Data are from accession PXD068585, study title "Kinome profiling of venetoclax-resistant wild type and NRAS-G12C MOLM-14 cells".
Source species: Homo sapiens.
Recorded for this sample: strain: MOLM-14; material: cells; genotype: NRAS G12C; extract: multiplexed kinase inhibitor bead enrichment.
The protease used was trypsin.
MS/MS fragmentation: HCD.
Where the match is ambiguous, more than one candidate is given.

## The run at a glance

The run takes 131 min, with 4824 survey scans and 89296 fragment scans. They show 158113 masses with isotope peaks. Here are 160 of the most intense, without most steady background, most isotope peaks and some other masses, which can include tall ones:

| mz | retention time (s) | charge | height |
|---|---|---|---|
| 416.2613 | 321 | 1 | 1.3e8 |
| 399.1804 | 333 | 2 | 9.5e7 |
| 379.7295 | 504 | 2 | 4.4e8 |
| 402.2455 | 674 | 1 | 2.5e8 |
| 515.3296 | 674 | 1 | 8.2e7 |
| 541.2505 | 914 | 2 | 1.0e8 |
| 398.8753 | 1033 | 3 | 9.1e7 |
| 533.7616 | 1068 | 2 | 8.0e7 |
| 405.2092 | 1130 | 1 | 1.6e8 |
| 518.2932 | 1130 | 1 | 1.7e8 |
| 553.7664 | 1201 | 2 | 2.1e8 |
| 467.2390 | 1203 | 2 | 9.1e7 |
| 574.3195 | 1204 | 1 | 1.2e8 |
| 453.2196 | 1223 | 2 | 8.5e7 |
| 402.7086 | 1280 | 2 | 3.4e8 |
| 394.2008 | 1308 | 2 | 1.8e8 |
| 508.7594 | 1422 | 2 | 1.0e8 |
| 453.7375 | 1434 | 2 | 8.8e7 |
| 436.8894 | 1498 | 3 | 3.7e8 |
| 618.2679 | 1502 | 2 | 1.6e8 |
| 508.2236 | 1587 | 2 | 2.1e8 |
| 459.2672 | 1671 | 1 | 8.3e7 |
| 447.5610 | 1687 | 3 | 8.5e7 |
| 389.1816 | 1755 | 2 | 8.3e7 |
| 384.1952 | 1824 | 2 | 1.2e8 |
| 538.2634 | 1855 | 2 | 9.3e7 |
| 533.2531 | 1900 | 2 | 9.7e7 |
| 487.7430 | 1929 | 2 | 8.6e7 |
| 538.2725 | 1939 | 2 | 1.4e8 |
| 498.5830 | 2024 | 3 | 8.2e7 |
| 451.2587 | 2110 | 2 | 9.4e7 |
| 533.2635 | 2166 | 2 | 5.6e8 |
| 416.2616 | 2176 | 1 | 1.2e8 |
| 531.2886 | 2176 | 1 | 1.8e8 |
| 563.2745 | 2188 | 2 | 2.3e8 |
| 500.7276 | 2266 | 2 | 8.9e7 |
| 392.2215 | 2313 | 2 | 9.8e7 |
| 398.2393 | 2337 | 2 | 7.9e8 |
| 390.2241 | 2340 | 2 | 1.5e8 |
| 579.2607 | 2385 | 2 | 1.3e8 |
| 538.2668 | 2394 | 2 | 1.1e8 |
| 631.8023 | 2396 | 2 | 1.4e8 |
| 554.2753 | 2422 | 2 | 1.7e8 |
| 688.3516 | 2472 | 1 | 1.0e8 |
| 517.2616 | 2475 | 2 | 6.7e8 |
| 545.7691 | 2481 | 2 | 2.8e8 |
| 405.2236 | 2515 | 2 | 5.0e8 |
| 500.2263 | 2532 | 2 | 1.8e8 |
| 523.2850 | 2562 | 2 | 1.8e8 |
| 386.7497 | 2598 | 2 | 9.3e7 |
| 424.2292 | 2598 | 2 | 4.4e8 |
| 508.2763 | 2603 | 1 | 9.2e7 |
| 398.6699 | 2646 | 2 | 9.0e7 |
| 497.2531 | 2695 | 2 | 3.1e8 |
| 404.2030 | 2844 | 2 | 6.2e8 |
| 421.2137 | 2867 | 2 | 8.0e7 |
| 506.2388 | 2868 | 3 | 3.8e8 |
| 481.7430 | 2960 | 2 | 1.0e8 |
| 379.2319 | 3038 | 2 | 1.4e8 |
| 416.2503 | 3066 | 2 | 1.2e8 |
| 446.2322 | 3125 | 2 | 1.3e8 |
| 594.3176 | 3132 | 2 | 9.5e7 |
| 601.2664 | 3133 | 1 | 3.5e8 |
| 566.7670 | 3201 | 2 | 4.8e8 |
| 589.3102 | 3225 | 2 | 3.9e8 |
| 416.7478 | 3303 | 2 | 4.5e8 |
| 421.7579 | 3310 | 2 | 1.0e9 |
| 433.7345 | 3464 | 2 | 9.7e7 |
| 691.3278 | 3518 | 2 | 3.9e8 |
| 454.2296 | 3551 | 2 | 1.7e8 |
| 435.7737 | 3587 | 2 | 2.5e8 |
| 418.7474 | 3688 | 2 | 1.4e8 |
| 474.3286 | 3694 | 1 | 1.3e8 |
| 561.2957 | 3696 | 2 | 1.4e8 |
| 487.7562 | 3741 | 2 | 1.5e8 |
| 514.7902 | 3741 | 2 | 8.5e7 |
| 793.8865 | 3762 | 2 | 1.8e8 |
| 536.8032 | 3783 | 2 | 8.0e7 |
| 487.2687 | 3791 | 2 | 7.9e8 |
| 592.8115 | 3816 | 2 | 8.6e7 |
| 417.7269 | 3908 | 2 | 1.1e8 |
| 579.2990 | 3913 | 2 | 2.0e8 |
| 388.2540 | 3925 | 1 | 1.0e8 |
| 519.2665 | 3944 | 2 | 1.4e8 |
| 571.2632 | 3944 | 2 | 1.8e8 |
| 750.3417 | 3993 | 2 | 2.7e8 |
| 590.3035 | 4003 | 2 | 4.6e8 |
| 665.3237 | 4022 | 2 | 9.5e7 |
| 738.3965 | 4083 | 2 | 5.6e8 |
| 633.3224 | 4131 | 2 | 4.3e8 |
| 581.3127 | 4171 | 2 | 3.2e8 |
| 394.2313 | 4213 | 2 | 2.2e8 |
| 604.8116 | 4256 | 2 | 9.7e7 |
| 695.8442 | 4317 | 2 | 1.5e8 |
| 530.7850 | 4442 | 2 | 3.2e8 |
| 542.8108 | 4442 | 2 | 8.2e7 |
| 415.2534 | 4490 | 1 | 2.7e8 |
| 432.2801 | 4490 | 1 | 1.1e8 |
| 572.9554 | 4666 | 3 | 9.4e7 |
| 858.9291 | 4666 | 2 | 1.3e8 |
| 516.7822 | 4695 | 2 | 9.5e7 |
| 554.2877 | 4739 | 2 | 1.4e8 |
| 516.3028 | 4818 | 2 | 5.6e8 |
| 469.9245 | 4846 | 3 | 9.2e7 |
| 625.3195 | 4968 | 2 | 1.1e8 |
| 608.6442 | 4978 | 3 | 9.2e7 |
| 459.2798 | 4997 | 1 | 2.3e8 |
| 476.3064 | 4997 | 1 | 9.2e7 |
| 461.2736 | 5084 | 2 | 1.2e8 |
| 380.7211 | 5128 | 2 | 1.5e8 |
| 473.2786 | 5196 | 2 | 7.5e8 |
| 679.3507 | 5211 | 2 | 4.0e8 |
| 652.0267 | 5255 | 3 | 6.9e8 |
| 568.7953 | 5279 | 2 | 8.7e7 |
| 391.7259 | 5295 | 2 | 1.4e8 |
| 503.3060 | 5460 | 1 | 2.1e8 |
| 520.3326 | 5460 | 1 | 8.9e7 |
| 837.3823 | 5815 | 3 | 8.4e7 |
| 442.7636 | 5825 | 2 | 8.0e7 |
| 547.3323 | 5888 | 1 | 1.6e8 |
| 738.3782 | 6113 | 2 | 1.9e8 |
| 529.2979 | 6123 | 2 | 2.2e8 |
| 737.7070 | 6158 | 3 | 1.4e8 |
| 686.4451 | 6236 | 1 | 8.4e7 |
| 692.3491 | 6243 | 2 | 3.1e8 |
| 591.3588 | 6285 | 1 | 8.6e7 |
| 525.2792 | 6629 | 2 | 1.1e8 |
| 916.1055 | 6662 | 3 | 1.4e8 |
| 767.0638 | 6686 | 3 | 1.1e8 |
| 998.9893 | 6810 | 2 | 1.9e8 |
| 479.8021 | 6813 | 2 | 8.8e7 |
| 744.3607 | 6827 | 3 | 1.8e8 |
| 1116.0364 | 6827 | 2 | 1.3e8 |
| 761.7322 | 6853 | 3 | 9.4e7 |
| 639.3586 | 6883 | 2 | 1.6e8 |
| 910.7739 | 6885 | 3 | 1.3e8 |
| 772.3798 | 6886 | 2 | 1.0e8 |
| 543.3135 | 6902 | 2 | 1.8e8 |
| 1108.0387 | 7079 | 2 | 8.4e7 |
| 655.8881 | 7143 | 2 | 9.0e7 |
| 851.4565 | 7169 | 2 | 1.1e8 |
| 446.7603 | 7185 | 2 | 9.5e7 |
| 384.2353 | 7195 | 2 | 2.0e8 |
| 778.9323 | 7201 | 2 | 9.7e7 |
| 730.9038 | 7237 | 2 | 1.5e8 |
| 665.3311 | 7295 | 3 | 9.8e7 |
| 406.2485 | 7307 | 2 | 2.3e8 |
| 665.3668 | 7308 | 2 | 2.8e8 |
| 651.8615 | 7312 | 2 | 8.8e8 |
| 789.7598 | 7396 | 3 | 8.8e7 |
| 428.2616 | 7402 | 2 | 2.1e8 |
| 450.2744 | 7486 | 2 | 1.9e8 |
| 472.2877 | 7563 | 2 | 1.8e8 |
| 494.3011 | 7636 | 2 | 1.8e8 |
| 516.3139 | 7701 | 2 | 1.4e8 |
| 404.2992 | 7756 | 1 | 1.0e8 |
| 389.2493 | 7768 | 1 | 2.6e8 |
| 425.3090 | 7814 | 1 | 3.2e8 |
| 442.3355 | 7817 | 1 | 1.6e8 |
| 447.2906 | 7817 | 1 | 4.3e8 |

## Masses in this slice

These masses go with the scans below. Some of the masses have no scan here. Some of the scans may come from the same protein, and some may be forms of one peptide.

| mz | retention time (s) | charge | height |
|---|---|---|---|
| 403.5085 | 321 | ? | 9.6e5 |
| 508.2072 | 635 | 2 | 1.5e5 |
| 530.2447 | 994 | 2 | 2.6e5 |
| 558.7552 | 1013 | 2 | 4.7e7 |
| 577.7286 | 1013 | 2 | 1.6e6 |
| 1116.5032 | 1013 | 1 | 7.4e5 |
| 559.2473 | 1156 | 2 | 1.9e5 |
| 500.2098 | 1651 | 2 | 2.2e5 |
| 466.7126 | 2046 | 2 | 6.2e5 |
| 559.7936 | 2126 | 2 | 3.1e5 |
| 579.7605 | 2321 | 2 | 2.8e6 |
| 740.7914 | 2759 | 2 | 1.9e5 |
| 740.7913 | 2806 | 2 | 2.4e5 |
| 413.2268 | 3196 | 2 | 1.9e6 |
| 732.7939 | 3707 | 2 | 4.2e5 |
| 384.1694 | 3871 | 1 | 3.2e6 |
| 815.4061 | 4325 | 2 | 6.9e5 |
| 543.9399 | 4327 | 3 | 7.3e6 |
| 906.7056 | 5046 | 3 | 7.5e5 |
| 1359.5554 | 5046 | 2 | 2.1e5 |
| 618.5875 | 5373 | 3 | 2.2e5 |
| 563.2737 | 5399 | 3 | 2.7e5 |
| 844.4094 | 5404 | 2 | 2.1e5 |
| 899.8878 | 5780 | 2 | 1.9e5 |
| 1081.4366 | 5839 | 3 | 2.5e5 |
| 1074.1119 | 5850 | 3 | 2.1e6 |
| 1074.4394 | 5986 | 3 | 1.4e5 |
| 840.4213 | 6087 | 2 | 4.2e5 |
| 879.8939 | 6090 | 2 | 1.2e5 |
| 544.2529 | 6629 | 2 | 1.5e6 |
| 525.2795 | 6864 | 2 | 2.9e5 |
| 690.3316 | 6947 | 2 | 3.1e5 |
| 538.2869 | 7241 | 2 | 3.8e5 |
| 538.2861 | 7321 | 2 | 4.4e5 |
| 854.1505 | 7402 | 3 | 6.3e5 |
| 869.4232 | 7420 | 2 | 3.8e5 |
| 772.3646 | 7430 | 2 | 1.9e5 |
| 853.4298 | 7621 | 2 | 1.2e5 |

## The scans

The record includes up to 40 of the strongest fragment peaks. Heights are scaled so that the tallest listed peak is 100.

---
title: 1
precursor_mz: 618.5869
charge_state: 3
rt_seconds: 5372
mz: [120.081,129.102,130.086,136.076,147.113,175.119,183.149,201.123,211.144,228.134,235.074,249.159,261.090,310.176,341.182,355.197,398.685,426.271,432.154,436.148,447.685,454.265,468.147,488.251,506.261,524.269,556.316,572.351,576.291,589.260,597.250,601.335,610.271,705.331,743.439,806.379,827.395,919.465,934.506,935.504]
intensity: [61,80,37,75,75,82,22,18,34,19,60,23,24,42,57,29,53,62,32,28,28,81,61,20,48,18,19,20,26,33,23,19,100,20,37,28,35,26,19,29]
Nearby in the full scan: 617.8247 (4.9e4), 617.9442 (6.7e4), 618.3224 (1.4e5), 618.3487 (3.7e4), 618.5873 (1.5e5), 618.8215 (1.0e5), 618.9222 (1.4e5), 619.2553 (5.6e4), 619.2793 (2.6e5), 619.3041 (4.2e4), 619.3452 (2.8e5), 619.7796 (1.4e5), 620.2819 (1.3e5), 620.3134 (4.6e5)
Interpreted peaks:
175.119  y1
576.291  y4
705.331  y5
806.379  y6
919.465  y7
597.250  precursor-CH4SO+++
120.081  F immonium
Call: M(+15.99)TNGFSGADLTEIC(+57.02)QR with a calcium ion in place of two protons (+37.947 Da) (unlocalised)
Conf.: 40%
Alternative assignments: none of these - 60%
Protein: Transitional endoplasmic reticulum ATPase (VCP, P55072), if the peptide is right

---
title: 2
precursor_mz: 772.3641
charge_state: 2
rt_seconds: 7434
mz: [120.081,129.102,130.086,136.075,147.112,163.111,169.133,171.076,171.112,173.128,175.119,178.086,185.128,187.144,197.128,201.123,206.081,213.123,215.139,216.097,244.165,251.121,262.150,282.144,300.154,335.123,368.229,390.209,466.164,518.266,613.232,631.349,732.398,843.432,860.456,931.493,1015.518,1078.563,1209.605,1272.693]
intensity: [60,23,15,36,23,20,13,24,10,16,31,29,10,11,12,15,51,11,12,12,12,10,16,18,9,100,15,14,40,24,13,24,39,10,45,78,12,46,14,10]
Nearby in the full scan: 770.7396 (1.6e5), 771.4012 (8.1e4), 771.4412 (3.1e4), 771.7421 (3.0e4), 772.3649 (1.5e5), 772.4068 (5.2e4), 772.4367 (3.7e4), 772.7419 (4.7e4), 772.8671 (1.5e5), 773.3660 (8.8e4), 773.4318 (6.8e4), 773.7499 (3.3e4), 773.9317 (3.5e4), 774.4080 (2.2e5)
Interpreted peaks:
175.119  y1
262.150  y2
390.209  y3
518.266  y4
631.349  y5
732.398  y6
860.456  y7
931.493  y8
1078.563  y9
1209.605  y10
206.081  b1
335.123  b2
466.164  b3
613.232  b4
843.432  y7-NH3
178.086  a1
187.144  internal-TL-CO
197.128  internal-TL-H2O
215.139  internal-TL
216.097  internal-QS
120.081  F immonium
136.075  Y immonium
Call: (+42.01)-YEMFAQTLQQSR
Conf.: 90%
Protein: Transitional endoplasmic reticulum ATPase (VCP, P55072)

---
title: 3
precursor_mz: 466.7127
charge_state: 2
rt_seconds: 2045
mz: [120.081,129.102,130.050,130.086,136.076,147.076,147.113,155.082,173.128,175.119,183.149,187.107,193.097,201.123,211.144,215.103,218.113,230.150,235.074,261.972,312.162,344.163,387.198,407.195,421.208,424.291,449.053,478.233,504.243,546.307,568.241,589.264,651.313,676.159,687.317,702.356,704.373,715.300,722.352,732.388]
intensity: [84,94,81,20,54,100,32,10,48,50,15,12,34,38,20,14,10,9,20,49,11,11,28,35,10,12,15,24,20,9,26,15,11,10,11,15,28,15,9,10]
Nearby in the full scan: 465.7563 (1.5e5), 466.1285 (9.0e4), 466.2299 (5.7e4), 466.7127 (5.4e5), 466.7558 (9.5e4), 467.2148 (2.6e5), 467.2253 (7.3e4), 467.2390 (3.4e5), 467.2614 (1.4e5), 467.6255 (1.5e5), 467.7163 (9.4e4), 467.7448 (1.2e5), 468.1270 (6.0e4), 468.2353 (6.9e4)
Interpreted peaks:
147.076  y1
218.113  y2
421.208  b3
568.241  b4
130.050  y1-NH3
504.243  b4-CH4SO
651.313  b5-CH4SO
722.352  b6-CH4SO
120.081  F immonium
136.076  Y immonium
Call: KYEM(+15.99)FAQ
Conf.: 98%
Protein: Transitional endoplasmic reticulum ATPase (VCP, P55072)

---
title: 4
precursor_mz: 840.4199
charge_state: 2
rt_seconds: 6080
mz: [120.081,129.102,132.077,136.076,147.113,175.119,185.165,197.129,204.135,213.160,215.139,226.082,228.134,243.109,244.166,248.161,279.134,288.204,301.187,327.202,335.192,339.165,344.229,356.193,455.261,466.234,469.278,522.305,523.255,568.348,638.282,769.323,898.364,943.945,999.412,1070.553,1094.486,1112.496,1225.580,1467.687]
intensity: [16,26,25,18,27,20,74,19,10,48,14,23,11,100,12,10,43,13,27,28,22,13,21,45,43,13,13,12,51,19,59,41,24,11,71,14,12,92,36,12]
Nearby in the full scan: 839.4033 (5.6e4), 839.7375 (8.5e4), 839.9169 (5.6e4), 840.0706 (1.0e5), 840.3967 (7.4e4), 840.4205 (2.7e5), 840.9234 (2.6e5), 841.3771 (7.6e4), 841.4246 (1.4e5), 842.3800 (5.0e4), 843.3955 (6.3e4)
Interpreted peaks:
147.113  y1
248.161  y2
335.192  y3
466.234  y4
523.255  y5
638.282  y6
769.323  y7
898.364  y8
999.412  y9
1112.496  y10
1225.580  y11
1467.687  y13
213.160  b2
327.202  b3
455.261  b4
568.348  b5
129.102  y1-H2O
1094.486  y10-H2O
185.165  a2
197.129  internal-LT-H2O
215.139  internal-LT
228.134  internal-IN
243.109  internal-NQ
356.193  internal-INQ
469.278  internal-INQI
Call: VINQILTEMDGMSTK
Conf.: 99%
Protein: Transitional endoplasmic reticulum ATPase (VCP, P55072)

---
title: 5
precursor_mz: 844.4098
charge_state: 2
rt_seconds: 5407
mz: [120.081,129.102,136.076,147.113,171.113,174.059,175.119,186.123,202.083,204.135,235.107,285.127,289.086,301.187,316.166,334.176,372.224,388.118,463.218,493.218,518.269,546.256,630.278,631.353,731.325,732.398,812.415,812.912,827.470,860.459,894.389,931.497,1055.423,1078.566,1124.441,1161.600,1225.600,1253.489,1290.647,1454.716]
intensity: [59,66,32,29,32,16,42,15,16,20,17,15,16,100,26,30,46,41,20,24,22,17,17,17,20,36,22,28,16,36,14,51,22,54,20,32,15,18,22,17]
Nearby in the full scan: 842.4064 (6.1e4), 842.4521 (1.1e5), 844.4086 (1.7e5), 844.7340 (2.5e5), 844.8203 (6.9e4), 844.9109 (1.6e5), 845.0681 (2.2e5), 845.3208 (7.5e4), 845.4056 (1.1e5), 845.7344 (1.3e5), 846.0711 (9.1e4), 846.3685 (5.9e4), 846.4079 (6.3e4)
Compared with scan 2, this peptide measures about 144.09 Da heavier. The peaks in common include scan 2's y1, y4, y5, y6, y7, y8 and y9.
Interpreted peaks:
175.119  y1
518.269  y4
631.353  y5
732.398  y6
860.459  y7
931.497  y8
1078.566  y9
1225.600  y10
171.113  b1
334.176  b2
463.218  b3
1161.600  y10-CH4SO
1290.647  y11-CH4SO
316.166  b2-H2O
546.256  b4-CH4SO
812.415  precursor-CH4SO++
120.081  F immonium
136.076  Y immonium
812.912  precursor-CH4SO++ isotope
Call: (+42.01)-KYEM(+15.99)FAQTLQQSR
Conf.: 85%
Alternative assignments: none of these - 15%
Protein: Transitional endoplasmic reticulum ATPase (VCP, P55072)

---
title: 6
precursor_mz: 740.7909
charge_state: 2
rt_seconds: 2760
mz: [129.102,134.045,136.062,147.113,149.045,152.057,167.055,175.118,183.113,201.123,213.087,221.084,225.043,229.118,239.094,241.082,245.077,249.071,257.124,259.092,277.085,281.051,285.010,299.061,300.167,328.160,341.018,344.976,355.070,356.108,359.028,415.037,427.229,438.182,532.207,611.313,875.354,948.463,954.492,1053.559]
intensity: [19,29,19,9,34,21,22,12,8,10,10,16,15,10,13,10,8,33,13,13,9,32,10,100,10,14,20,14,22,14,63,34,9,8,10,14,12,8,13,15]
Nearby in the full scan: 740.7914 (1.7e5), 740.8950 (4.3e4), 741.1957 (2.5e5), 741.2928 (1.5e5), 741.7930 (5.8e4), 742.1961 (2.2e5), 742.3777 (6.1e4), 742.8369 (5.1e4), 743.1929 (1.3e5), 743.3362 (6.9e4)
Interpreted peaks:
134.045  y1
249.071  y2
875.354  b8
213.087  b2-NH3
Call: QTNPSAM(+15.99)EVEEDD
Conf.: 70%
Alternative assignments: none of these - 30%
Protein: Transitional endoplasmic reticulum ATPase (VCP, P55072), if the peptide is right

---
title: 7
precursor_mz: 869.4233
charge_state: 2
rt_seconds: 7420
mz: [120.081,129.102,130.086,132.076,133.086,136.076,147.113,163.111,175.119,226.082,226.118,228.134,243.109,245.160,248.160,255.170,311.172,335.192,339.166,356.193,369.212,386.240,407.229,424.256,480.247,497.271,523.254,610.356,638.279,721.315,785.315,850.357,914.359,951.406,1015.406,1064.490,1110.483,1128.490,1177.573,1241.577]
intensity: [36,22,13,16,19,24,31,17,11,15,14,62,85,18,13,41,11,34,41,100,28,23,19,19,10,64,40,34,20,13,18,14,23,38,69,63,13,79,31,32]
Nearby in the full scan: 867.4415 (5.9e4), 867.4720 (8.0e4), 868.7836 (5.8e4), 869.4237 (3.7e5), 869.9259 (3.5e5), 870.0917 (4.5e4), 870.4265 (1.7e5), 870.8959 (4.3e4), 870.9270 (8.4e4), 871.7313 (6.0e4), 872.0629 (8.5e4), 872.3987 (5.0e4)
Compared with scan 4, this peptide measures about 58.01 Da heavier. Recurring here: that scan's y1, y2, y3, y5 and y6.
Interpreted peaks:
147.113  y1
248.160  y2
335.192  y3
523.254  y5
638.279  y6
785.315  y7
914.359  y8
1015.406  y9
1128.490  y10
1241.577  y11
255.170  b2
369.212  b3
497.271  b4
610.356  b5
129.102  y1-H2O
130.086  y1-NH3
721.315  y7-CH4SO
850.357  y8-CH4SO
951.406  y9-CH4SO
1064.490  y10-CH4SO
1110.483  y10-H2O
1177.573  y11-CH4SO
480.247  b4-NH3
228.134  internal-IN
243.109  internal-NQ
356.193  internal-INQ
Call: (+42.01)-VINQILTEM(+15.99)DGMSTK
Conf.: 80%
Alternative assignments: none of these - 20%
Protein: Transitional endoplasmic reticulum ATPase (VCP, P55072), if the peptide is right

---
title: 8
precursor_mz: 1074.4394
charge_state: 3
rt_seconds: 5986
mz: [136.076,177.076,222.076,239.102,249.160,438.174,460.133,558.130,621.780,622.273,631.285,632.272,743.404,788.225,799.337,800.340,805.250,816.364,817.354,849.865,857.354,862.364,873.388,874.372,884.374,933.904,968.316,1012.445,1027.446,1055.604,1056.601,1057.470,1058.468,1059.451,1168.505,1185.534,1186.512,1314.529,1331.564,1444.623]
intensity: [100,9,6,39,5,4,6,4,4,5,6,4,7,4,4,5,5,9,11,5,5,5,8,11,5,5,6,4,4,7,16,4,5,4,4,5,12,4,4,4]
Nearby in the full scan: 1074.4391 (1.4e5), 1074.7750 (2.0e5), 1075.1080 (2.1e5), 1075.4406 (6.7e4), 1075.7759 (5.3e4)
Interpreted peaks:
239.102  y2
632.272  b6
817.354  b9
874.372  b10
1058.468  b12
1186.512  b13
1444.623  b17
799.337  b9-H2O
800.340  b9-NH3
857.354  b10-NH3
1168.505  b13-H2O
460.133  internal-DNDD
136.076  Y immonium
Call: FPSGNQ(+0.98)GGAGPSQGSGGGTGGSVYTEDNDDDLYG
Conf.: 30%
Alternative assignments: FPSGN(+0.98)QGGAGPSQGSGGGTGGSVYTEDNDDDLYG - 25%; none of these - 45%
Protein: Transitional endoplasmic reticulum ATPase (VCP, P55072), if the peptide is right

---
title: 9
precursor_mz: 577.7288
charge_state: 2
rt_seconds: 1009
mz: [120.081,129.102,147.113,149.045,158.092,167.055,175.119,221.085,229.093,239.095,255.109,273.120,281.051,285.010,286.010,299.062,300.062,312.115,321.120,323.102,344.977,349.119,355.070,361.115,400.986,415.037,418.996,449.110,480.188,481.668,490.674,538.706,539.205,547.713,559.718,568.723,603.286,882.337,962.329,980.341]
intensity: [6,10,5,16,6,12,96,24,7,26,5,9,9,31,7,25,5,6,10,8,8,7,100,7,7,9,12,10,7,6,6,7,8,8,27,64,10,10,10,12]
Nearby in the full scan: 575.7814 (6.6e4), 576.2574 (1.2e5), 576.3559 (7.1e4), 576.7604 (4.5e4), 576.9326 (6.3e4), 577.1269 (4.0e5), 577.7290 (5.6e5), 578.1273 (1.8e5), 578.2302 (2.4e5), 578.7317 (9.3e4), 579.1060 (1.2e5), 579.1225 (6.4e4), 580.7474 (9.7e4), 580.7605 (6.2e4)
Interpreted peaks:
175.119  y1
603.286  y7
229.093  b3
980.341  b12
158.092  y1-NH3
273.120  y2-NH3
962.329  b12-H2O
568.723  precursor-H2O++
Call: GGNIGDGGGAADR with a calcium ion in place of two protons (+37.947 Da) (unlocalised)
Conf.: 35%
Alternative assignments: none of these - 65%
Protein: Transitional endoplasmic reticulum ATPase (VCP, P55072), if the peptide is right

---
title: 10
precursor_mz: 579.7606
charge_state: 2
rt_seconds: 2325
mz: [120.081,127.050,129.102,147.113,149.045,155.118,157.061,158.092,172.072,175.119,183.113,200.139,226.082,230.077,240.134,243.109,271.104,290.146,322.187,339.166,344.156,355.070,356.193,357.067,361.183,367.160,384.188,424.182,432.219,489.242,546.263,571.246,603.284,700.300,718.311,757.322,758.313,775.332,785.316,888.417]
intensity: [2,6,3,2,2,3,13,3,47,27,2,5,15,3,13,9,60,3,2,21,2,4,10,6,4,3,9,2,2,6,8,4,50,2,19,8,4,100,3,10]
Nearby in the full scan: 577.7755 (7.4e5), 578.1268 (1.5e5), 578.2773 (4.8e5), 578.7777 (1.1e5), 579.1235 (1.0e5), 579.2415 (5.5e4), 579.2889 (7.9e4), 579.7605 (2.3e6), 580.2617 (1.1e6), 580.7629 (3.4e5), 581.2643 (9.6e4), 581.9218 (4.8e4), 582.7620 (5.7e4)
Interpreted peaks:
175.119  y1
290.146  y2
361.183  y3
432.219  y4
489.242  y5
546.263  y6
603.284  y7
718.311  y8
775.332  y9
888.417  y10
157.061  b2
271.104  b3
384.188  b4
158.092  y1-NH3
344.156  y3-NH3
700.300  y8-H2O
757.322  y9-H2O
758.313  y9-NH3
367.160  b4-NH3
424.182  b5-NH3
243.109  a3
356.193  a4
571.246  precursor-NH3++
172.072  internal-GN
230.077  internal-GDG
Call: (+42.01)-GGNIGDGGGAADR
Conf.: 80%
Alternative assignments: none of these - 20%
Protein: Transitional endoplasmic reticulum ATPase (VCP, P55072), if the peptide is right

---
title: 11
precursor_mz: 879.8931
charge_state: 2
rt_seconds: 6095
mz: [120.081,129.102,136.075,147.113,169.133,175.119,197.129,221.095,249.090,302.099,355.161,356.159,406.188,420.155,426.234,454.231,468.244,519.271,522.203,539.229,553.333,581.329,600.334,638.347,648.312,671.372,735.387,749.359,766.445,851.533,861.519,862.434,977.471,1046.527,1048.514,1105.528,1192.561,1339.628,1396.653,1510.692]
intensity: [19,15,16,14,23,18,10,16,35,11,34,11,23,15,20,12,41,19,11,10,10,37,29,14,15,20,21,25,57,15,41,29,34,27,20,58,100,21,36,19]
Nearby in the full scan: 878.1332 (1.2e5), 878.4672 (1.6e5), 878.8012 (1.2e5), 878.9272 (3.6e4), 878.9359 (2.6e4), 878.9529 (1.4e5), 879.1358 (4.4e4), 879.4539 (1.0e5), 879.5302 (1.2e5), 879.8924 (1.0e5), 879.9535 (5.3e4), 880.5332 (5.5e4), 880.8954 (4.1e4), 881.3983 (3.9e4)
Interpreted peaks:
175.119  y1
406.188  y3
519.271  y4
648.312  y5
749.359  y6
977.471  y8
1048.514  y9
1105.528  y10
1192.561  y11
1339.628  y12
1396.653  y13
1510.692  y14
249.090  b2
420.155  b4
356.159  b4-CH4SO
221.095  a2
120.081  F immonium
Call: M(+15.99)TNGFSGADLTEICQR
Conf.: 99%
Protein: Transitional endoplasmic reticulum ATPase (VCP, P55072)

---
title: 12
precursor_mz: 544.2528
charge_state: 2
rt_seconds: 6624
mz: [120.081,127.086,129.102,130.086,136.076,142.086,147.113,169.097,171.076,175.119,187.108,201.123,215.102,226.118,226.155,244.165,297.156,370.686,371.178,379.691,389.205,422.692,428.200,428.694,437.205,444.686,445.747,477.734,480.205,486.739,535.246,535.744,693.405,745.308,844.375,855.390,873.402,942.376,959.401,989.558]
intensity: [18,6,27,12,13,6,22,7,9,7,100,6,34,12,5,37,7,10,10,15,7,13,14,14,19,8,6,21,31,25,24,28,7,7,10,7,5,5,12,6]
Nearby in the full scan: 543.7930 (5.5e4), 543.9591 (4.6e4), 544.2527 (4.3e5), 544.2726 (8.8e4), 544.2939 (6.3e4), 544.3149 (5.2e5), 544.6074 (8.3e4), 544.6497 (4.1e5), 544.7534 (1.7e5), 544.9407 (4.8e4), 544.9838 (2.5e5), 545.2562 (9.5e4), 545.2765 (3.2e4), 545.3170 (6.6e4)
Interpreted peaks:
147.113  y1
379.691  y6++
873.402  y7
437.205  y7++
486.739  y8++
215.102  b2
129.102  y1-H2O
130.086  y1-NH3
201.123  y2-NH3
370.686  y6-H2O++
371.178  y6-NH3++
855.390  y7-H2O
428.200  y7-H2O++
428.694  y7-NH3++
477.734  y8-H2O++
187.108  a2
535.246  precursor-H2O++
535.744  precursor-NH3++
120.081  F immonium
Call: DVDLEFLAK with a calcium ion in place of two protons (+37.947 Da); the site is not settled
Conf.: 90%
Protein: Transitional endoplasmic reticulum ATPase (VCP, P55072)

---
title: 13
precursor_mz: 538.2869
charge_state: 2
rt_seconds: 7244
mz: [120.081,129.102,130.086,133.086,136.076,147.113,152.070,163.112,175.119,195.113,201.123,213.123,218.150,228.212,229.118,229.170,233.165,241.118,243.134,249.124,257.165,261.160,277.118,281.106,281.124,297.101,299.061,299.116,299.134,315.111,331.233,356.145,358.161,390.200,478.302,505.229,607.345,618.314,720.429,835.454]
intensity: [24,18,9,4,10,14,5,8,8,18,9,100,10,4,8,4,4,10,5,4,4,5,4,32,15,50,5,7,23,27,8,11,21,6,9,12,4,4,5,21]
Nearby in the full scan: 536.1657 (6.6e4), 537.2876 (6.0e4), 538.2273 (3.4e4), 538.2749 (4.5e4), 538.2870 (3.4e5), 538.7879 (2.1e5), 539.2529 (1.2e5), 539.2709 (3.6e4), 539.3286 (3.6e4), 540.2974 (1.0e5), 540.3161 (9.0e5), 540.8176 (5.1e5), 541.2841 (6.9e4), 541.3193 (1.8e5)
Interpreted peaks:
147.113  y1
218.150  y2
331.233  y3
478.302  y4
607.345  y5
720.429  y6
835.454  y7
241.118  b2
356.145  b3
129.102  y1-H2O
130.086  y1-NH3
201.123  y2-NH3
213.123  a2
229.118  internal-DL
233.165  internal-FL-CO
243.134  internal-LE
249.124  internal-EF-CO
261.160  internal-FL
277.118  internal-EF
358.161  internal-DLE
390.200  internal-LEF
505.229  internal-DLEF
120.081  F immonium
Call: (+26.02)-DVDLEFLAK
Conf.: 85%
Alternative assignments: none of these - 15%
Protein: Transitional endoplasmic reticulum ATPase (VCP, P55072)

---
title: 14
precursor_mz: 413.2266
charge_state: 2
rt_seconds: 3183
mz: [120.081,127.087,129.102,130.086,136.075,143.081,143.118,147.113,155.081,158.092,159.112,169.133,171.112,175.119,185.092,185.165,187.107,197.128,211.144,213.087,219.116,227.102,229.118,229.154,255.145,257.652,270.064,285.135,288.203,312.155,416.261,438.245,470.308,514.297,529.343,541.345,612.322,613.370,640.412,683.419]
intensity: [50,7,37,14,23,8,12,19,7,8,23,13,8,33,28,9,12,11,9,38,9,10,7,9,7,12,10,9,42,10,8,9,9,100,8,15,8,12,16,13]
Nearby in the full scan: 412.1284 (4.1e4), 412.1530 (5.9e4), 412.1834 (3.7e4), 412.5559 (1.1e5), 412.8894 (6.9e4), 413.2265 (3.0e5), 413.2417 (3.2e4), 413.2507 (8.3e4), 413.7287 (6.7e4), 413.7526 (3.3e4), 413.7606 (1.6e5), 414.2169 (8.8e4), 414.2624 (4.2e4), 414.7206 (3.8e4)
Interpreted peaks:
175.119  y1
288.203  y2
514.297  y4
257.652  y4++
613.370  y5
213.087  b2
312.155  b3
158.092  y1-NH3
185.092  a2
169.133  internal-PV-CO
197.128  internal-PV
227.102  internal-PE
Call: DPVPEIR
Conf.: 85%
Alternative assignments: none of these - 15%
Protein: Transitional endoplasmic reticulum ATPase (VCP, P55072)

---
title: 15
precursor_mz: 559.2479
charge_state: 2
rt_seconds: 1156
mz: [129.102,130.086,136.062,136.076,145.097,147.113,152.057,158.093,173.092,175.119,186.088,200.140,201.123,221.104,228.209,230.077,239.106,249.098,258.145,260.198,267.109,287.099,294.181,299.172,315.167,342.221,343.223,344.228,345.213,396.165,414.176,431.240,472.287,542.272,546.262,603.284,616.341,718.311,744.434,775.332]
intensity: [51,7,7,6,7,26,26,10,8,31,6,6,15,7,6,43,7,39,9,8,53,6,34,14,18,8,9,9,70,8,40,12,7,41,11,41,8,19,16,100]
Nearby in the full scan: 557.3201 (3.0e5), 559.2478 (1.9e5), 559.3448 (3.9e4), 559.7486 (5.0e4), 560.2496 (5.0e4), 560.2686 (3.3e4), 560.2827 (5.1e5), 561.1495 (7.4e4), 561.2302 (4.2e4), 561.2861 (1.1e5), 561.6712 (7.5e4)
Interpreted peaks:
175.119  y1
546.262  y6
603.284  y7
718.311  y8
775.332  y9
230.077  b3
158.093  y1-NH3
186.088  internal-GGA
287.099  internal-GDGG
Call: GGN(+0.98)IGDGGGAADR
Conf.: 95%
Protein: Transitional endoplasmic reticulum ATPase (VCP, P55072)

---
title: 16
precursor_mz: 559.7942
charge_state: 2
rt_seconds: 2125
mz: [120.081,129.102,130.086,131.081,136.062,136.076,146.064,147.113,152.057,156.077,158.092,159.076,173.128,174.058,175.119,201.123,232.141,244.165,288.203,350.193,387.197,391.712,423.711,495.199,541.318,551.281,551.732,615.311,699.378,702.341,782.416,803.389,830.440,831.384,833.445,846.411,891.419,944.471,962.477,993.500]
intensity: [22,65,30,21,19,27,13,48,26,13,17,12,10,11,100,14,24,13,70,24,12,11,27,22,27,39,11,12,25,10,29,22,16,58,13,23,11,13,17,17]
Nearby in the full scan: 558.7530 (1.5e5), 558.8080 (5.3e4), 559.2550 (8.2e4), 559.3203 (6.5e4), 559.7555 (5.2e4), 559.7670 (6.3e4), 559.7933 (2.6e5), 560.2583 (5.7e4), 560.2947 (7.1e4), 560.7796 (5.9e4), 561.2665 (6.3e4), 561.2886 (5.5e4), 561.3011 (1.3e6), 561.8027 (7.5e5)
Interpreted peaks:
175.119  y1
288.203  y2
833.445  y7
962.477  y8
615.311  b5
702.341  b6
831.384  b7
944.471  b8
158.092  y1-NH3
803.389  a7
551.281  precursor-NH3++
Call: RESIESEIR
Conf.: 99%
Protein: Transitional endoplasmic reticulum ATPase (VCP, P55072)

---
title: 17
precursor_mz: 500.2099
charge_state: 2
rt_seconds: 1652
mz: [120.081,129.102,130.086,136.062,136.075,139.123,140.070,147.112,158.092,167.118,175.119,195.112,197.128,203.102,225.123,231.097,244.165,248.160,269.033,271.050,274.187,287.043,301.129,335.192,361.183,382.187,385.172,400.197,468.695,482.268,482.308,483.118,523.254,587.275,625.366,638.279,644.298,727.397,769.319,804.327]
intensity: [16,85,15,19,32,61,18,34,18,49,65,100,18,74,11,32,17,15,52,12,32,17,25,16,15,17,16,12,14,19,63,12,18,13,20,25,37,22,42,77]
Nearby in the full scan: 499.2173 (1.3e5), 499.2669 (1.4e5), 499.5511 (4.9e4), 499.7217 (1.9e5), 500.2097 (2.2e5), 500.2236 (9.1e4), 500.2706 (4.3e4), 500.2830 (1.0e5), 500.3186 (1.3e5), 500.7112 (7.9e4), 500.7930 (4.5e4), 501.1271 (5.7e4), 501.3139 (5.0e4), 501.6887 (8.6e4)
Relative to scan 4, the neutral mass is about 680.42 Da lighter. Recurring here: scan 4's y1, y2, y3, y5, y6 and y7.
Interpreted peaks:
147.112  y1
248.160  y2
335.192  y3
523.254  y5
638.279  y6
769.319  y7
231.097  b2
129.102  y1-H2O
130.086  y1-NH3
203.102  a2
Call: TEMDGMSTK
Conf.: 99%
Protein: Transitional endoplasmic reticulum ATPase (VCP, P55072)

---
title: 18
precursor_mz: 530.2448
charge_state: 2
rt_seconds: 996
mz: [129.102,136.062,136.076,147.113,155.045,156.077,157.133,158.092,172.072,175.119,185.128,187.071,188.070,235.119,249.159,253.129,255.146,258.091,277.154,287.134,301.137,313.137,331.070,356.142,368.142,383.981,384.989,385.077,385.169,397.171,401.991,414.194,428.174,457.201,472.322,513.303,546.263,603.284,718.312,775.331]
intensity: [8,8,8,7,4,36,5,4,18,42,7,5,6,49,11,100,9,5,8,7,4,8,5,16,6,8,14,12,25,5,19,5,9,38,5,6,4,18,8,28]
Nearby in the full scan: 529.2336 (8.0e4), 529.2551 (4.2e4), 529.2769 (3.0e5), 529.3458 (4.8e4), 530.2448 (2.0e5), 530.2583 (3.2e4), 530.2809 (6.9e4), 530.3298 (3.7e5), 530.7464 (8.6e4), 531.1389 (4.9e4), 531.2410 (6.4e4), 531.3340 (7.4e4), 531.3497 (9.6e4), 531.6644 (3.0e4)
Relative to scan 15, the neutral mass is about 58.01 Da lighter. The peaks in common include that scan's y1, y6, y7, y8 and y9. Shifted by that mass: scan 15's b3 to 172.072 (b2 here).
Interpreted peaks:
175.119  y1
546.263  y6
603.284  y7
718.312  y8
775.331  y9
172.072  b2
457.201  b5
158.092  y1-NH3
155.045  b2-NH3
Call: GNIGDGGGAADR
Conf.: 99%
Protein: Transitional endoplasmic reticulum ATPase (VCP, P55072)

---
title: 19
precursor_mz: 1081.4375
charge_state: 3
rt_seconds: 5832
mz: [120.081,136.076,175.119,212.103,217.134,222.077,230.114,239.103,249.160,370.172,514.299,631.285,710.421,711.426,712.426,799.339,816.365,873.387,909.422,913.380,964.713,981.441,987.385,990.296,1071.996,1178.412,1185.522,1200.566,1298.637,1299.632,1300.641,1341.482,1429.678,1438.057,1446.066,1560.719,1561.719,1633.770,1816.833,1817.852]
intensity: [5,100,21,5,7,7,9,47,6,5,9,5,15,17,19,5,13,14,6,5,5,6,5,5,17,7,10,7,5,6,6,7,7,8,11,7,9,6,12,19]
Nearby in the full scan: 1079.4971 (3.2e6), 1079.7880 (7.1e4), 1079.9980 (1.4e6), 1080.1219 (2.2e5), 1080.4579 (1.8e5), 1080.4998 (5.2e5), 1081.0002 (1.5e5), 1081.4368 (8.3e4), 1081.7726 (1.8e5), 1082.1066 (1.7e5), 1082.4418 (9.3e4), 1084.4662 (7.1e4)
Interpreted peaks:
239.103  y2
1178.412  y10
1341.482  y11
631.285  b6
816.365  b9
873.387  b10
1185.522  b13
799.339  b9-NH3
217.134  a2
370.172  internal-GPSQ
120.081  F immonium
136.076  Y immonium
Call: FPSGNQGGAGPSQGSGGGTGGSVYTEDNDDDLYG, carrying a sodium ion in place of a proton (+21.982 Da) at an undetermined site
Conf.: 40%
Alternative assignments: none of these - 60%
Protein: Transitional endoplasmic reticulum ATPase (VCP, P55072), if the peptide is right

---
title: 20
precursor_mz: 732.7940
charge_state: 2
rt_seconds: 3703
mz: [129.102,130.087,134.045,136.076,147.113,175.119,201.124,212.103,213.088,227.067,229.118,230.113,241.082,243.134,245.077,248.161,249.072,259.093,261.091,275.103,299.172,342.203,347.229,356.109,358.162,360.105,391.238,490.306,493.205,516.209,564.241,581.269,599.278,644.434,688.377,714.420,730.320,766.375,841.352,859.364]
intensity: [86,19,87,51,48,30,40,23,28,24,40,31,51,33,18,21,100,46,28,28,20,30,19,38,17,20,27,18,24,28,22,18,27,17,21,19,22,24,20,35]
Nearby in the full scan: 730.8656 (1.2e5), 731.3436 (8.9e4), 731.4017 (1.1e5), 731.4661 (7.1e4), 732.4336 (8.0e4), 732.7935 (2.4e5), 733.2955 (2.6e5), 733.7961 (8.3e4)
Interpreted peaks:
134.045  y1
249.072  y2
230.113  b2
599.278  b6
730.320  b7
859.364  b8
360.105  y3-H2O
212.103  b2-H2O
213.088  b2-NH3
581.269  b6-H2O
841.352  b8-H2O
358.162  internal-EVE
516.209  internal-PSAME
Call: QTNPSAMEVEEDD
Conf.: 99%
Protein: Transitional endoplasmic reticulum ATPase (VCP, P55072)

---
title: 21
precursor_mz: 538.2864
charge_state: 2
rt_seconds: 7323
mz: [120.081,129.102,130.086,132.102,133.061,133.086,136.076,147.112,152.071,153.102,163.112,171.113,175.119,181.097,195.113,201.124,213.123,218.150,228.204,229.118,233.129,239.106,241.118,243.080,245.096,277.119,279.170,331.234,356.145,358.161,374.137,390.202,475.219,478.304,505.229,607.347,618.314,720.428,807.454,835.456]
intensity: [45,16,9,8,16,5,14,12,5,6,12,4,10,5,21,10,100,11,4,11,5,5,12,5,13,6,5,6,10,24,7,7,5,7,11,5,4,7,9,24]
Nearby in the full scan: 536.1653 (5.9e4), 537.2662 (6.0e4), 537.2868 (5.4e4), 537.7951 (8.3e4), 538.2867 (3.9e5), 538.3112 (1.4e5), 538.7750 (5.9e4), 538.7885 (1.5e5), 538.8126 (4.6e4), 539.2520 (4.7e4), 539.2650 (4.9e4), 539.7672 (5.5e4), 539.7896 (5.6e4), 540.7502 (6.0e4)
The same precursor as scan 13. Shared peaks include scan 13's b3, y1, y2, y3, y4, y5, y6 and y7.
Interpreted peaks:
147.112  y1
218.150  y2
331.234  y3
478.304  y4
607.347  y5
720.428  y6
835.456  y7
241.118  b2
356.145  b3
129.102  y1-H2O
130.086  y1-NH3
201.124  y2-NH3
213.123  a2
229.118  internal-DL
277.119  internal-EF
358.161  internal-DLE
390.202  internal-LEF
505.229  internal-DLEF
120.081  F immonium
Call: (+26.02)-DVDLEFLAK
Conf.: 80%
Alternative assignments: none of these - 20%
Protein: Transitional endoplasmic reticulum ATPase (VCP, P55072), if the peptide is right

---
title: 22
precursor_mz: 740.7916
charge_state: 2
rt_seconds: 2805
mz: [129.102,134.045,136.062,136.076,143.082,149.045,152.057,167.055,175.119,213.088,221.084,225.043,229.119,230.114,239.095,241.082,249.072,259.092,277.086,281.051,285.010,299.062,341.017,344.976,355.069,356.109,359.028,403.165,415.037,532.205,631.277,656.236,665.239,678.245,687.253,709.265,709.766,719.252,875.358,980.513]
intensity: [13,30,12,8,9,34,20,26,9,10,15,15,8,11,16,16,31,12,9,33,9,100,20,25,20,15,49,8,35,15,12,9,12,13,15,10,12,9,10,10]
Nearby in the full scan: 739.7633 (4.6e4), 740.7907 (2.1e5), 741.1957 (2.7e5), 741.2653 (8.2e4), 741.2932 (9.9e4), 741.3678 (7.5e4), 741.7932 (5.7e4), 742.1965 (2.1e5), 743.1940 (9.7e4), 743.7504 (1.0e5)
Compared with scan 20, this peptide measures about 16.00 Da heavier. The peaks in common include scan 20's b2, y1 and y2. Moved by the same mass: scan 20's b8 to 875.358.
Interpreted peaks:
134.045  y1
249.072  y2
230.114  b2
875.358  b8
213.088  b2-NH3
Call: QTNPSAM(+15.99)EVEEDD
Conf.: 65%
Alternative assignments: none of these - 35%
Protein: Transitional endoplasmic reticulum ATPase (VCP, P55072), if the peptide is right

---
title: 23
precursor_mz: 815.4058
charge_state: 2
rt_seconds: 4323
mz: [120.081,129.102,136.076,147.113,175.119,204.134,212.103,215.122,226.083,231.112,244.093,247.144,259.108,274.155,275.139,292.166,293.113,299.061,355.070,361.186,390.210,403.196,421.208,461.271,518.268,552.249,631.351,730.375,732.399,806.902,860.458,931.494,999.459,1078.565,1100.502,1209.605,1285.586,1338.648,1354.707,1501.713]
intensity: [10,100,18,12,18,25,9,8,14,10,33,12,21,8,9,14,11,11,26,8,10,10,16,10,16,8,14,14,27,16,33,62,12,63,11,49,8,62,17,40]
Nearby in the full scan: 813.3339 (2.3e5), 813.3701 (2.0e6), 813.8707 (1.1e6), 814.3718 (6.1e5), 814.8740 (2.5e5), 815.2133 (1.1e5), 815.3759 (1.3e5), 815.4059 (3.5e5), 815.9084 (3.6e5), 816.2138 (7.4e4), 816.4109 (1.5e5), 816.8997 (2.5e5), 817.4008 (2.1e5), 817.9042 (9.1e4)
Against scan 5, the neutral mass is about 58.01 Da lighter. The peaks in common include scan 5's y1, y4, y5, y6, y7, y8 and y9.
Interpreted peaks:
175.119  y1
390.210  y3
518.268  y4
631.351  y5
732.399  y6
860.458  y7
931.494  y8
1078.565  y9
1209.605  y10
1338.648  y11
1501.713  y12
292.166  b2
421.208  b3
552.249  b4
999.459  b8
274.155  b2-H2O
275.139  b2-NH3
403.196  b3-H2O
293.113  internal-YE
120.081  F immonium
136.076  Y immonium
Call: KYEMFAQTLQQSR
Conf.: 99%
Protein: Transitional endoplasmic reticulum ATPase (VCP, P55072)

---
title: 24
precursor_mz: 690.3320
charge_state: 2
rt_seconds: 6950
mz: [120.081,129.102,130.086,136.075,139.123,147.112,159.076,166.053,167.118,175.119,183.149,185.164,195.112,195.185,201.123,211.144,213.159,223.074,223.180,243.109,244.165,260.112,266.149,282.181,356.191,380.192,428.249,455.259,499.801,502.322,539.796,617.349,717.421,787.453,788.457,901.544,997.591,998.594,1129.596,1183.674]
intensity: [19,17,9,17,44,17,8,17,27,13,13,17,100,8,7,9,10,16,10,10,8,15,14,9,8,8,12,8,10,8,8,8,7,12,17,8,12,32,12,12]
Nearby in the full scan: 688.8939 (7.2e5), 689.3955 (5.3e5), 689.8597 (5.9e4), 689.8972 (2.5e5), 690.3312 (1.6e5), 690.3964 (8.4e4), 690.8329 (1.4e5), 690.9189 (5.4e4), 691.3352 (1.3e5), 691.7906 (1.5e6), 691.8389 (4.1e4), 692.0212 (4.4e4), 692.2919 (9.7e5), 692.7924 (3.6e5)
Against scan 4, this peptide measures about 300.18 Da lighter. Shared peaks include scan 4's b2 and b4. Shifted by that mass: scan 4's y4 to 166.053 (y1 here), y5 to 223.074 (y2 here).
Interpreted peaks:
166.053  y1
223.074  y2
213.159  b2
455.259  b4
159.076  y2-CH4SO
185.164  a2
Call: VINQILTEMDGM(+15.99)
Conf.: 70%
Alternative assignments: none of these - 30%
Protein: Transitional endoplasmic reticulum ATPase (VCP, P55072), if the peptide is right

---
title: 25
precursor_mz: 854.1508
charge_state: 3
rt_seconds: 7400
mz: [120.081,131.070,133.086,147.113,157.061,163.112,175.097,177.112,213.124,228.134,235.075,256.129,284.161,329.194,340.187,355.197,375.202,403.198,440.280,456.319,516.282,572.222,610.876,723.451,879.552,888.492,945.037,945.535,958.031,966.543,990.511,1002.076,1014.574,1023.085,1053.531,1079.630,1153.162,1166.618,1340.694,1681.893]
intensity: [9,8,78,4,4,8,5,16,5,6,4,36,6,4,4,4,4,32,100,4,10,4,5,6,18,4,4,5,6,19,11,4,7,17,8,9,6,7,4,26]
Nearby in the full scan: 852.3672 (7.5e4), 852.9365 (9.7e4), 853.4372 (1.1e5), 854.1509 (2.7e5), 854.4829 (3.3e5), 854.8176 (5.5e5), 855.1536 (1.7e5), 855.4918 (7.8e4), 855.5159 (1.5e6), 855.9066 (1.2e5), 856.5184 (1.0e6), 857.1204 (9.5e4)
Interpreted peaks:
329.194  y3
879.552  y8
440.280  y8++
610.876  y11++
966.543  y18++
1023.085  y19++
1079.630  y20++
1153.162  y21++
157.061  b1
256.129  b2
403.198  b3
516.282  b4
1340.694  b12
1681.893  b15
958.031  y18-NH3++
1014.574  y19-NH3++
228.134  a2
375.202  a3
120.081  F immonium
Call: (+42.01)-NVFIIGATNRPDIIDPAILRPGR
Conf.: 40%
Alternative assignments: none of these - 60%
Protein: Transitional endoplasmic reticulum ATPase (VCP, P55072), if the peptide is right

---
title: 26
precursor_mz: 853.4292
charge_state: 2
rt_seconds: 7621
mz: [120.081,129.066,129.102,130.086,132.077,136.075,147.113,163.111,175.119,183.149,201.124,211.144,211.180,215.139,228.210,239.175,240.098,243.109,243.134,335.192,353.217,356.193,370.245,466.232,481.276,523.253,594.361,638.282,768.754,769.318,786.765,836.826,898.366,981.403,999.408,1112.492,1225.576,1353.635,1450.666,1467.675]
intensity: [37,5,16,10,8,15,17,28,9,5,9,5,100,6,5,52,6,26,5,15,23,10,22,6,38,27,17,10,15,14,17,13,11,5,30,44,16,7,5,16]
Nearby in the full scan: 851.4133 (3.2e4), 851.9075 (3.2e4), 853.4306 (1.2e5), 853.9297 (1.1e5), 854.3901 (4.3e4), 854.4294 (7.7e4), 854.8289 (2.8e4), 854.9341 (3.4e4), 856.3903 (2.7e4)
Relative to scan 4, this peptide measures about 26.02 Da heavier. Shared peaks include scan 4's y5, y6, y7, y8, y9, y10, y11 and y13. Moved by the same mass: that scan's b2 to 239.175, b3 to 353.217, b4 to 481.276, b5 to 594.361.
Interpreted peaks:
147.113  y1
335.192  y3
466.232  y4
523.253  y5
638.282  y6
769.318  y7
898.366  y8
999.408  y9
1112.492  y10
1225.576  y11
1353.635  y12
1467.675  y13
239.175  b2
353.217  b3
481.276  b4
594.361  b5
129.102  y1-H2O
130.086  y1-NH3
981.403  y9-H2O
211.180  a2
215.139  internal-LT
243.109  internal-NQ
356.193  internal-INQ
Call: (+26.02)-VINQILTEMDGMSTK
Conf.: 85%
Alternative assignments: none of these - 15%
Protein: Transitional endoplasmic reticulum ATPase (VCP, P55072)

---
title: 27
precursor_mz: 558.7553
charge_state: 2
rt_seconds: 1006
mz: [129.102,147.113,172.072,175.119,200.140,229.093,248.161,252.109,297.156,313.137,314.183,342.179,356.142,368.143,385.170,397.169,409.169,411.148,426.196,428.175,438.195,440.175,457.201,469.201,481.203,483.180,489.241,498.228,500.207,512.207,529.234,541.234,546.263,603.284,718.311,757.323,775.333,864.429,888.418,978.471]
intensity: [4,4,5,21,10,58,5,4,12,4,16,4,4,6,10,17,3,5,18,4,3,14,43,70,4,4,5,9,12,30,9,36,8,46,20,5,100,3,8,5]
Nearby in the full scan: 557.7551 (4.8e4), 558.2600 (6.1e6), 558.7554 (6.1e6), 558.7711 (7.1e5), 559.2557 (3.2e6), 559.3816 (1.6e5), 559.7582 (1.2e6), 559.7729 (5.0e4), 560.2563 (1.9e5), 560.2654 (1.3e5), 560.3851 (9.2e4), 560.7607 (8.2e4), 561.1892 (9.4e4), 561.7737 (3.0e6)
Relative to scan 15, the neutral mass is about 0.99 Da lighter. Shared peaks include that scan's y1, y6, y7, y8 and y9. Shifted by that mass: scan 15's b3 to 229.093.
Interpreted peaks:
175.119  y1
489.241  y5
546.263  y6
603.284  y7
718.311  y8
775.333  y9
888.418  y10
229.093  b3
342.179  b4
529.234  y6-NH3
757.323  y9-H2O
314.183  a4
172.072  internal-GN
Call: GGNIGDGGGAADR
Conf.: 99%
Protein: Transitional endoplasmic reticulum ATPase (VCP, P55072)

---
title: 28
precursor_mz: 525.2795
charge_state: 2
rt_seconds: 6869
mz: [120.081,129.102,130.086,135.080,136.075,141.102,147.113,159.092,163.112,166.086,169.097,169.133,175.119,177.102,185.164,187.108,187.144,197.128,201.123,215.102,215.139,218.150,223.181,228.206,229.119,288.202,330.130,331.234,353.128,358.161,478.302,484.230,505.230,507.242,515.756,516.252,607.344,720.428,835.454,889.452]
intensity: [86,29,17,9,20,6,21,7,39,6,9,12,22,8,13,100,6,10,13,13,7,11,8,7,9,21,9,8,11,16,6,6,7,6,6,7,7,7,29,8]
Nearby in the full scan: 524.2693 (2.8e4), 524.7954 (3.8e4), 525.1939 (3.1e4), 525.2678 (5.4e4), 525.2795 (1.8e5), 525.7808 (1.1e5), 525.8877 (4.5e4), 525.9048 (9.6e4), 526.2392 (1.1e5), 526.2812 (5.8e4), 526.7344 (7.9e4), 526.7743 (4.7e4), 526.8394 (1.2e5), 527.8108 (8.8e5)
Compared with scan 13, the neutral mass is about 26.01 Da lighter. Shared peaks include scan 13's y1, y2, y3, y4, y5, y6 and y7. Shifted by that mass: scan 13's b2 to 215.102, b3 to 330.130.
Interpreted peaks:
147.113  y1
218.150  y2
331.234  y3
478.302  y4
607.344  y5
720.428  y6
835.454  y7
215.102  b2
330.130  b3
129.102  y1-H2O
130.086  y1-NH3
201.123  y2-NH3
187.108  a2
229.119  internal-DL
358.161  internal-DLE
505.230  internal-DLEF
120.081  F immonium
Call: DVDLEFLAK
Conf.: 99%
Protein: Transitional endoplasmic reticulum ATPase (VCP, P55072)

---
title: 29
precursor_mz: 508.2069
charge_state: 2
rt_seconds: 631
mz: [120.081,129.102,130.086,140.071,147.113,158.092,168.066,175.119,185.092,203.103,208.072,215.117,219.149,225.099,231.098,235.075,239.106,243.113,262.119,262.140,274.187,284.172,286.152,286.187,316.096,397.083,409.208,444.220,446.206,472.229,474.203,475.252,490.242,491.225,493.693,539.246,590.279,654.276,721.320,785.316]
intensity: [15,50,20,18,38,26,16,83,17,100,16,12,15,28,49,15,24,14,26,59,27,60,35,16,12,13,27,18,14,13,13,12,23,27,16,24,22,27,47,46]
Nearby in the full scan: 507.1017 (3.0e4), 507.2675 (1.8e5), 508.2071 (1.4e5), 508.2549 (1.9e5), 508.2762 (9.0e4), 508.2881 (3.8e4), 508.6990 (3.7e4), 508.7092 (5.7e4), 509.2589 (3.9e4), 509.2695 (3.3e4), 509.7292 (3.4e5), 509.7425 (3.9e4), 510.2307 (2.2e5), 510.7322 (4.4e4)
Relative to scan 17, this peptide measures about 15.99 Da heavier. Shared peaks include scan 17's b2 and y1. Moved by the same mass: scan 17's y5 to 539.246, y6 to 654.276, y7 to 785.316.
Interpreted peaks:
147.113  y1
539.246  y5
654.276  y6
785.316  y7
231.098  b2
129.102  y1-H2O
130.086  y1-NH3
475.252  y5-CH4SO
590.279  y6-CH4SO
721.320  y7-CH4SO
203.103  a2
Call: TEMDGM(+15.99)STK
Conf.: 99%
Protein: Transitional endoplasmic reticulum ATPase (VCP, P55072)

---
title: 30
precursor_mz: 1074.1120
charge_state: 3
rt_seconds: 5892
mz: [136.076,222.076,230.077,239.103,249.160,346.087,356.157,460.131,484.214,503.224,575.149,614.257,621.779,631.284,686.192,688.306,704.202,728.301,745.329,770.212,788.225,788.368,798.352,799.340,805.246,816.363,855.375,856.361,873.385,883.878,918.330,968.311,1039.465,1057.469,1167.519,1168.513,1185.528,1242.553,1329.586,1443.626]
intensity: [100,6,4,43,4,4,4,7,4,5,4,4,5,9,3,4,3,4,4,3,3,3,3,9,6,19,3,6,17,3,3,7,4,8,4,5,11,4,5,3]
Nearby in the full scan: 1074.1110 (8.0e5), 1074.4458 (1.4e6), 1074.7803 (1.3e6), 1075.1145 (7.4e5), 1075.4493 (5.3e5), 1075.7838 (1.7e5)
Interpreted peaks:
239.103  y2
503.224  b5
631.284  b6
688.306  b7
745.329  b8
816.363  b9
873.385  b10
1057.469  b12
1185.528  b13
1242.553  b14
1329.586  b15
1443.626  b17
614.257  b6-NH3
728.301  b8-NH3
798.352  b9-H2O
799.340  b9-NH3
855.375  b10-H2O
856.361  b10-NH3
1039.465  b12-H2O
1167.519  b13-H2O
1168.513  b13-NH3
788.368  a9
230.077  internal-DN
346.087  internal-DDD
356.157  internal-PSGN
460.131  internal-DNDD
484.214  internal-PSGNQ
136.076  Y immonium
Call: FPSGNQGGAGPSQGSGGGTGGSVYTEDNDDDLYG
Conf.: 90%
Protein: Transitional endoplasmic reticulum ATPase (VCP, P55072)

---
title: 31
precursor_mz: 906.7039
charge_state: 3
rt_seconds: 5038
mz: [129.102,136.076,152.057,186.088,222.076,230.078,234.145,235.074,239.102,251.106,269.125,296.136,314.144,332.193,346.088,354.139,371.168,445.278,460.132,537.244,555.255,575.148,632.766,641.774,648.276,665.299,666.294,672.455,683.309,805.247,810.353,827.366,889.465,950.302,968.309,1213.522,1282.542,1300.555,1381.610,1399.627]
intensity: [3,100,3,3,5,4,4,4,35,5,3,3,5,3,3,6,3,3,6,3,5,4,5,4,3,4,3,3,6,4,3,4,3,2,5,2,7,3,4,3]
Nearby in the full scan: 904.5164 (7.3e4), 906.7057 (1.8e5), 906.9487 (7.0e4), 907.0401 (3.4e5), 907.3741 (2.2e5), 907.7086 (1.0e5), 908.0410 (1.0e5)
Relative to scan 30, this peptide measures about 502.22 Da lighter. Recurring here: scan 30's y2. Moved by the same mass: scan 30's b7 to 186.088 (b2 here), b9 to 314.144 (b4 here), b10 to 371.168 (b5 here), b12 to 555.255 (b7 here), b13 to 683.309 (b8 here).
Interpreted peaks:
239.102  y2
186.088  b2
314.144  b4
371.168  b5
555.255  b7
683.309  b8
827.366  b10
1213.522  b16
1300.555  b17
1399.627  b18
296.136  b4-H2O
354.139  b5-NH3
537.244  b7-H2O
665.299  b8-H2O
666.294  b8-NH3
1282.542  b17-H2O
1381.610  b18-H2O
230.078  internal-DN
346.088  internal-DDD
460.132  internal-DNDD
136.076  Y immonium
Call: QGGAGPSQGSGGGTGGSVYTEDNDDDLYG
Conf.: 90%
Protein: Transitional endoplasmic reticulum ATPase (VCP, P55072)

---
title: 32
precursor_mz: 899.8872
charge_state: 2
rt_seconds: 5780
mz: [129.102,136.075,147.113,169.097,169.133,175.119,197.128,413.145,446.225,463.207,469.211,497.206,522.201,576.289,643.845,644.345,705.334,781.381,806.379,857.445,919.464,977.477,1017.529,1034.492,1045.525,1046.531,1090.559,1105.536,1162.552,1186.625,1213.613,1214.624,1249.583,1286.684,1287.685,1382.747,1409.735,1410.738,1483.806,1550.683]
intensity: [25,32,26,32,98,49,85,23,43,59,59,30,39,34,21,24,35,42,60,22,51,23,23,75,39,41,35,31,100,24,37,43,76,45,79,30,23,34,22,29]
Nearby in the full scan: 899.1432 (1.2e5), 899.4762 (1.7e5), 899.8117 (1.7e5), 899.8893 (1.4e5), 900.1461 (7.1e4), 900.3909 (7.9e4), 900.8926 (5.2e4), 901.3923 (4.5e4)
Interpreted peaks:
175.119  y1
463.207  y3
576.289  y4
705.334  y5
806.379  y6
919.464  y7
1034.492  y8
1105.536  y9
1162.552  y10
1249.583  y11
1550.683  y14
Call: M(+15.99)TN(-17.03)GFSGADLTEIC(+57.02)QR
Conf.: 70%
Alternative assignments: none of these - 30%
Protein: Transitional endoplasmic reticulum ATPase (VCP, P55072), if the peptide is right

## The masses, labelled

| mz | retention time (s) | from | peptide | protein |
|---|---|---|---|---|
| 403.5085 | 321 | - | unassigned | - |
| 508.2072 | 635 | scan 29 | TEMDGM(+15.99)STK | VCP |
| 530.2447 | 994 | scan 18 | GNIGDGGGAADR | VCP |
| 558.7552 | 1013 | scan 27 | GGNIGDGGGAADR | VCP |
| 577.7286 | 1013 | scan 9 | GGNIGDGGGAADR, carrying a calcium ion in place of two protons (+37.947 Da) at an undetermined site (only a guess) | VCP, if the peptide is right |
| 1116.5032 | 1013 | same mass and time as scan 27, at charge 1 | GGNIGDGGGAADR | VCP |
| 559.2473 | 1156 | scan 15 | GGN(+0.98)IGDGGGAADR | VCP |
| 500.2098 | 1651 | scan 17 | TEMDGMSTK | VCP |
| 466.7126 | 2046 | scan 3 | KYEM(+15.99)FAQ | VCP |
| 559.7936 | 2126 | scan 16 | RESIESEIR | VCP |
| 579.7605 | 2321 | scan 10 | (+42.01)-GGNIGDGGGAADR (uncertain) | VCP, if the peptide is right |
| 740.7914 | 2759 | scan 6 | QTNPSAM(+15.99)EVEEDD (uncertain) | VCP, if the peptide is right |
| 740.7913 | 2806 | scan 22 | QTNPSAM(+15.99)EVEEDD (uncertain) | VCP, if the peptide is right |
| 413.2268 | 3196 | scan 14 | DPVPEIR | VCP |
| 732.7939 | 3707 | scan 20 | QTNPSAMEVEEDD | VCP |
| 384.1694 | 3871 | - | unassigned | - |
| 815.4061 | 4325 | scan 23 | KYEMFAQTLQQSR | VCP |
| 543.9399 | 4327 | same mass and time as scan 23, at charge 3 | KYEMFAQTLQQSR | VCP |
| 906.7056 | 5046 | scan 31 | QGGAGPSQGSGGGTGGSVYTEDNDDDLYG | VCP |
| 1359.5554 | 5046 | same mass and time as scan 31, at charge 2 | QGGAGPSQGSGGGTGGSVYTEDNDDDLYG | VCP |
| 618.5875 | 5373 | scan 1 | M(+15.99)TNGFSGADLTEIC(+57.02)QR with a calcium ion in place of two protons (+37.947 Da); the site is not settled (only a guess) | VCP, if the peptide is right |
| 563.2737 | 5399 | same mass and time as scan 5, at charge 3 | (+42.01)-KYEM(+15.99)FAQTLQQSR | VCP |
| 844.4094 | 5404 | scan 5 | (+42.01)-KYEM(+15.99)FAQTLQQSR | VCP |
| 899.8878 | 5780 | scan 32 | M(+15.99)TN(-17.03)GFSGADLTEIC(+57.02)QR (uncertain) | VCP, if the peptide is right |
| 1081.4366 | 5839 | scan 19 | FPSGNQGGAGPSQGSGGGTGGSVYTEDNDDDLYG with a sodium ion in place of a proton (+21.982 Da); the site is not settled (only a guess) | VCP, if the peptide is right |
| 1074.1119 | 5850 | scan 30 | FPSGNQGGAGPSQGSGGGTGGSVYTEDNDDDLYG | VCP |
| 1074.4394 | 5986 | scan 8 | FPSGNQ(+0.98)GGAGPSQGSGGGTGGSVYTEDNDDDLYG (only a guess) | VCP, if the peptide is right |
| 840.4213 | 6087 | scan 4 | VINQILTEMDGMSTK | VCP |
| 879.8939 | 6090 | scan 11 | M(+15.99)TNGFSGADLTEICQR | VCP |
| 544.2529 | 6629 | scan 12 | DVDLEFLAK, carrying a calcium ion in place of two protons (+37.947 Da) at an undetermined site | VCP |
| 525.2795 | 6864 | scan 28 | DVDLEFLAK | VCP |
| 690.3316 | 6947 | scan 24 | VINQILTEMDGM(+15.99) (uncertain) | VCP, if the peptide is right |
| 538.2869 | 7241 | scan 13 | (+26.02)-DVDLEFLAK | VCP |
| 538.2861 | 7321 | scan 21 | (+26.02)-DVDLEFLAK (uncertain) | VCP, if the peptide is right |
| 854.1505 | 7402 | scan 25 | (+42.01)-NVFIIGATNRPDIIDPAILRPGR (only a guess) | VCP, if the peptide is right |
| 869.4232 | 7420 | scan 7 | (+42.01)-VINQILTEM(+15.99)DGMSTK (uncertain) | VCP, if the peptide is right |
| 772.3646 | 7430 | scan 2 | (+42.01)-YEMFAQTLQQSR | VCP |
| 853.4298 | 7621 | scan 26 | (+26.02)-VINQILTEMDGMSTK | VCP |

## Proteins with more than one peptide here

- Scans 2, 3, 4, 5, 11, 12, 13, 14, 15, 16, 17, 18, 20, 23, 26, 27, 28, 29, 30 and 31: 14 peptides of Transitional endoplasmic reticulum ATPase (VCP, P55072). These scans cover residues 587-614, 669-693, 700-708, 714-732, 754-766 and 773-806 of its 806 residues. Scans 1, 6, 7, 8, 9, 10, 19, 21, 22, 24, 25 and 32 may belong here too.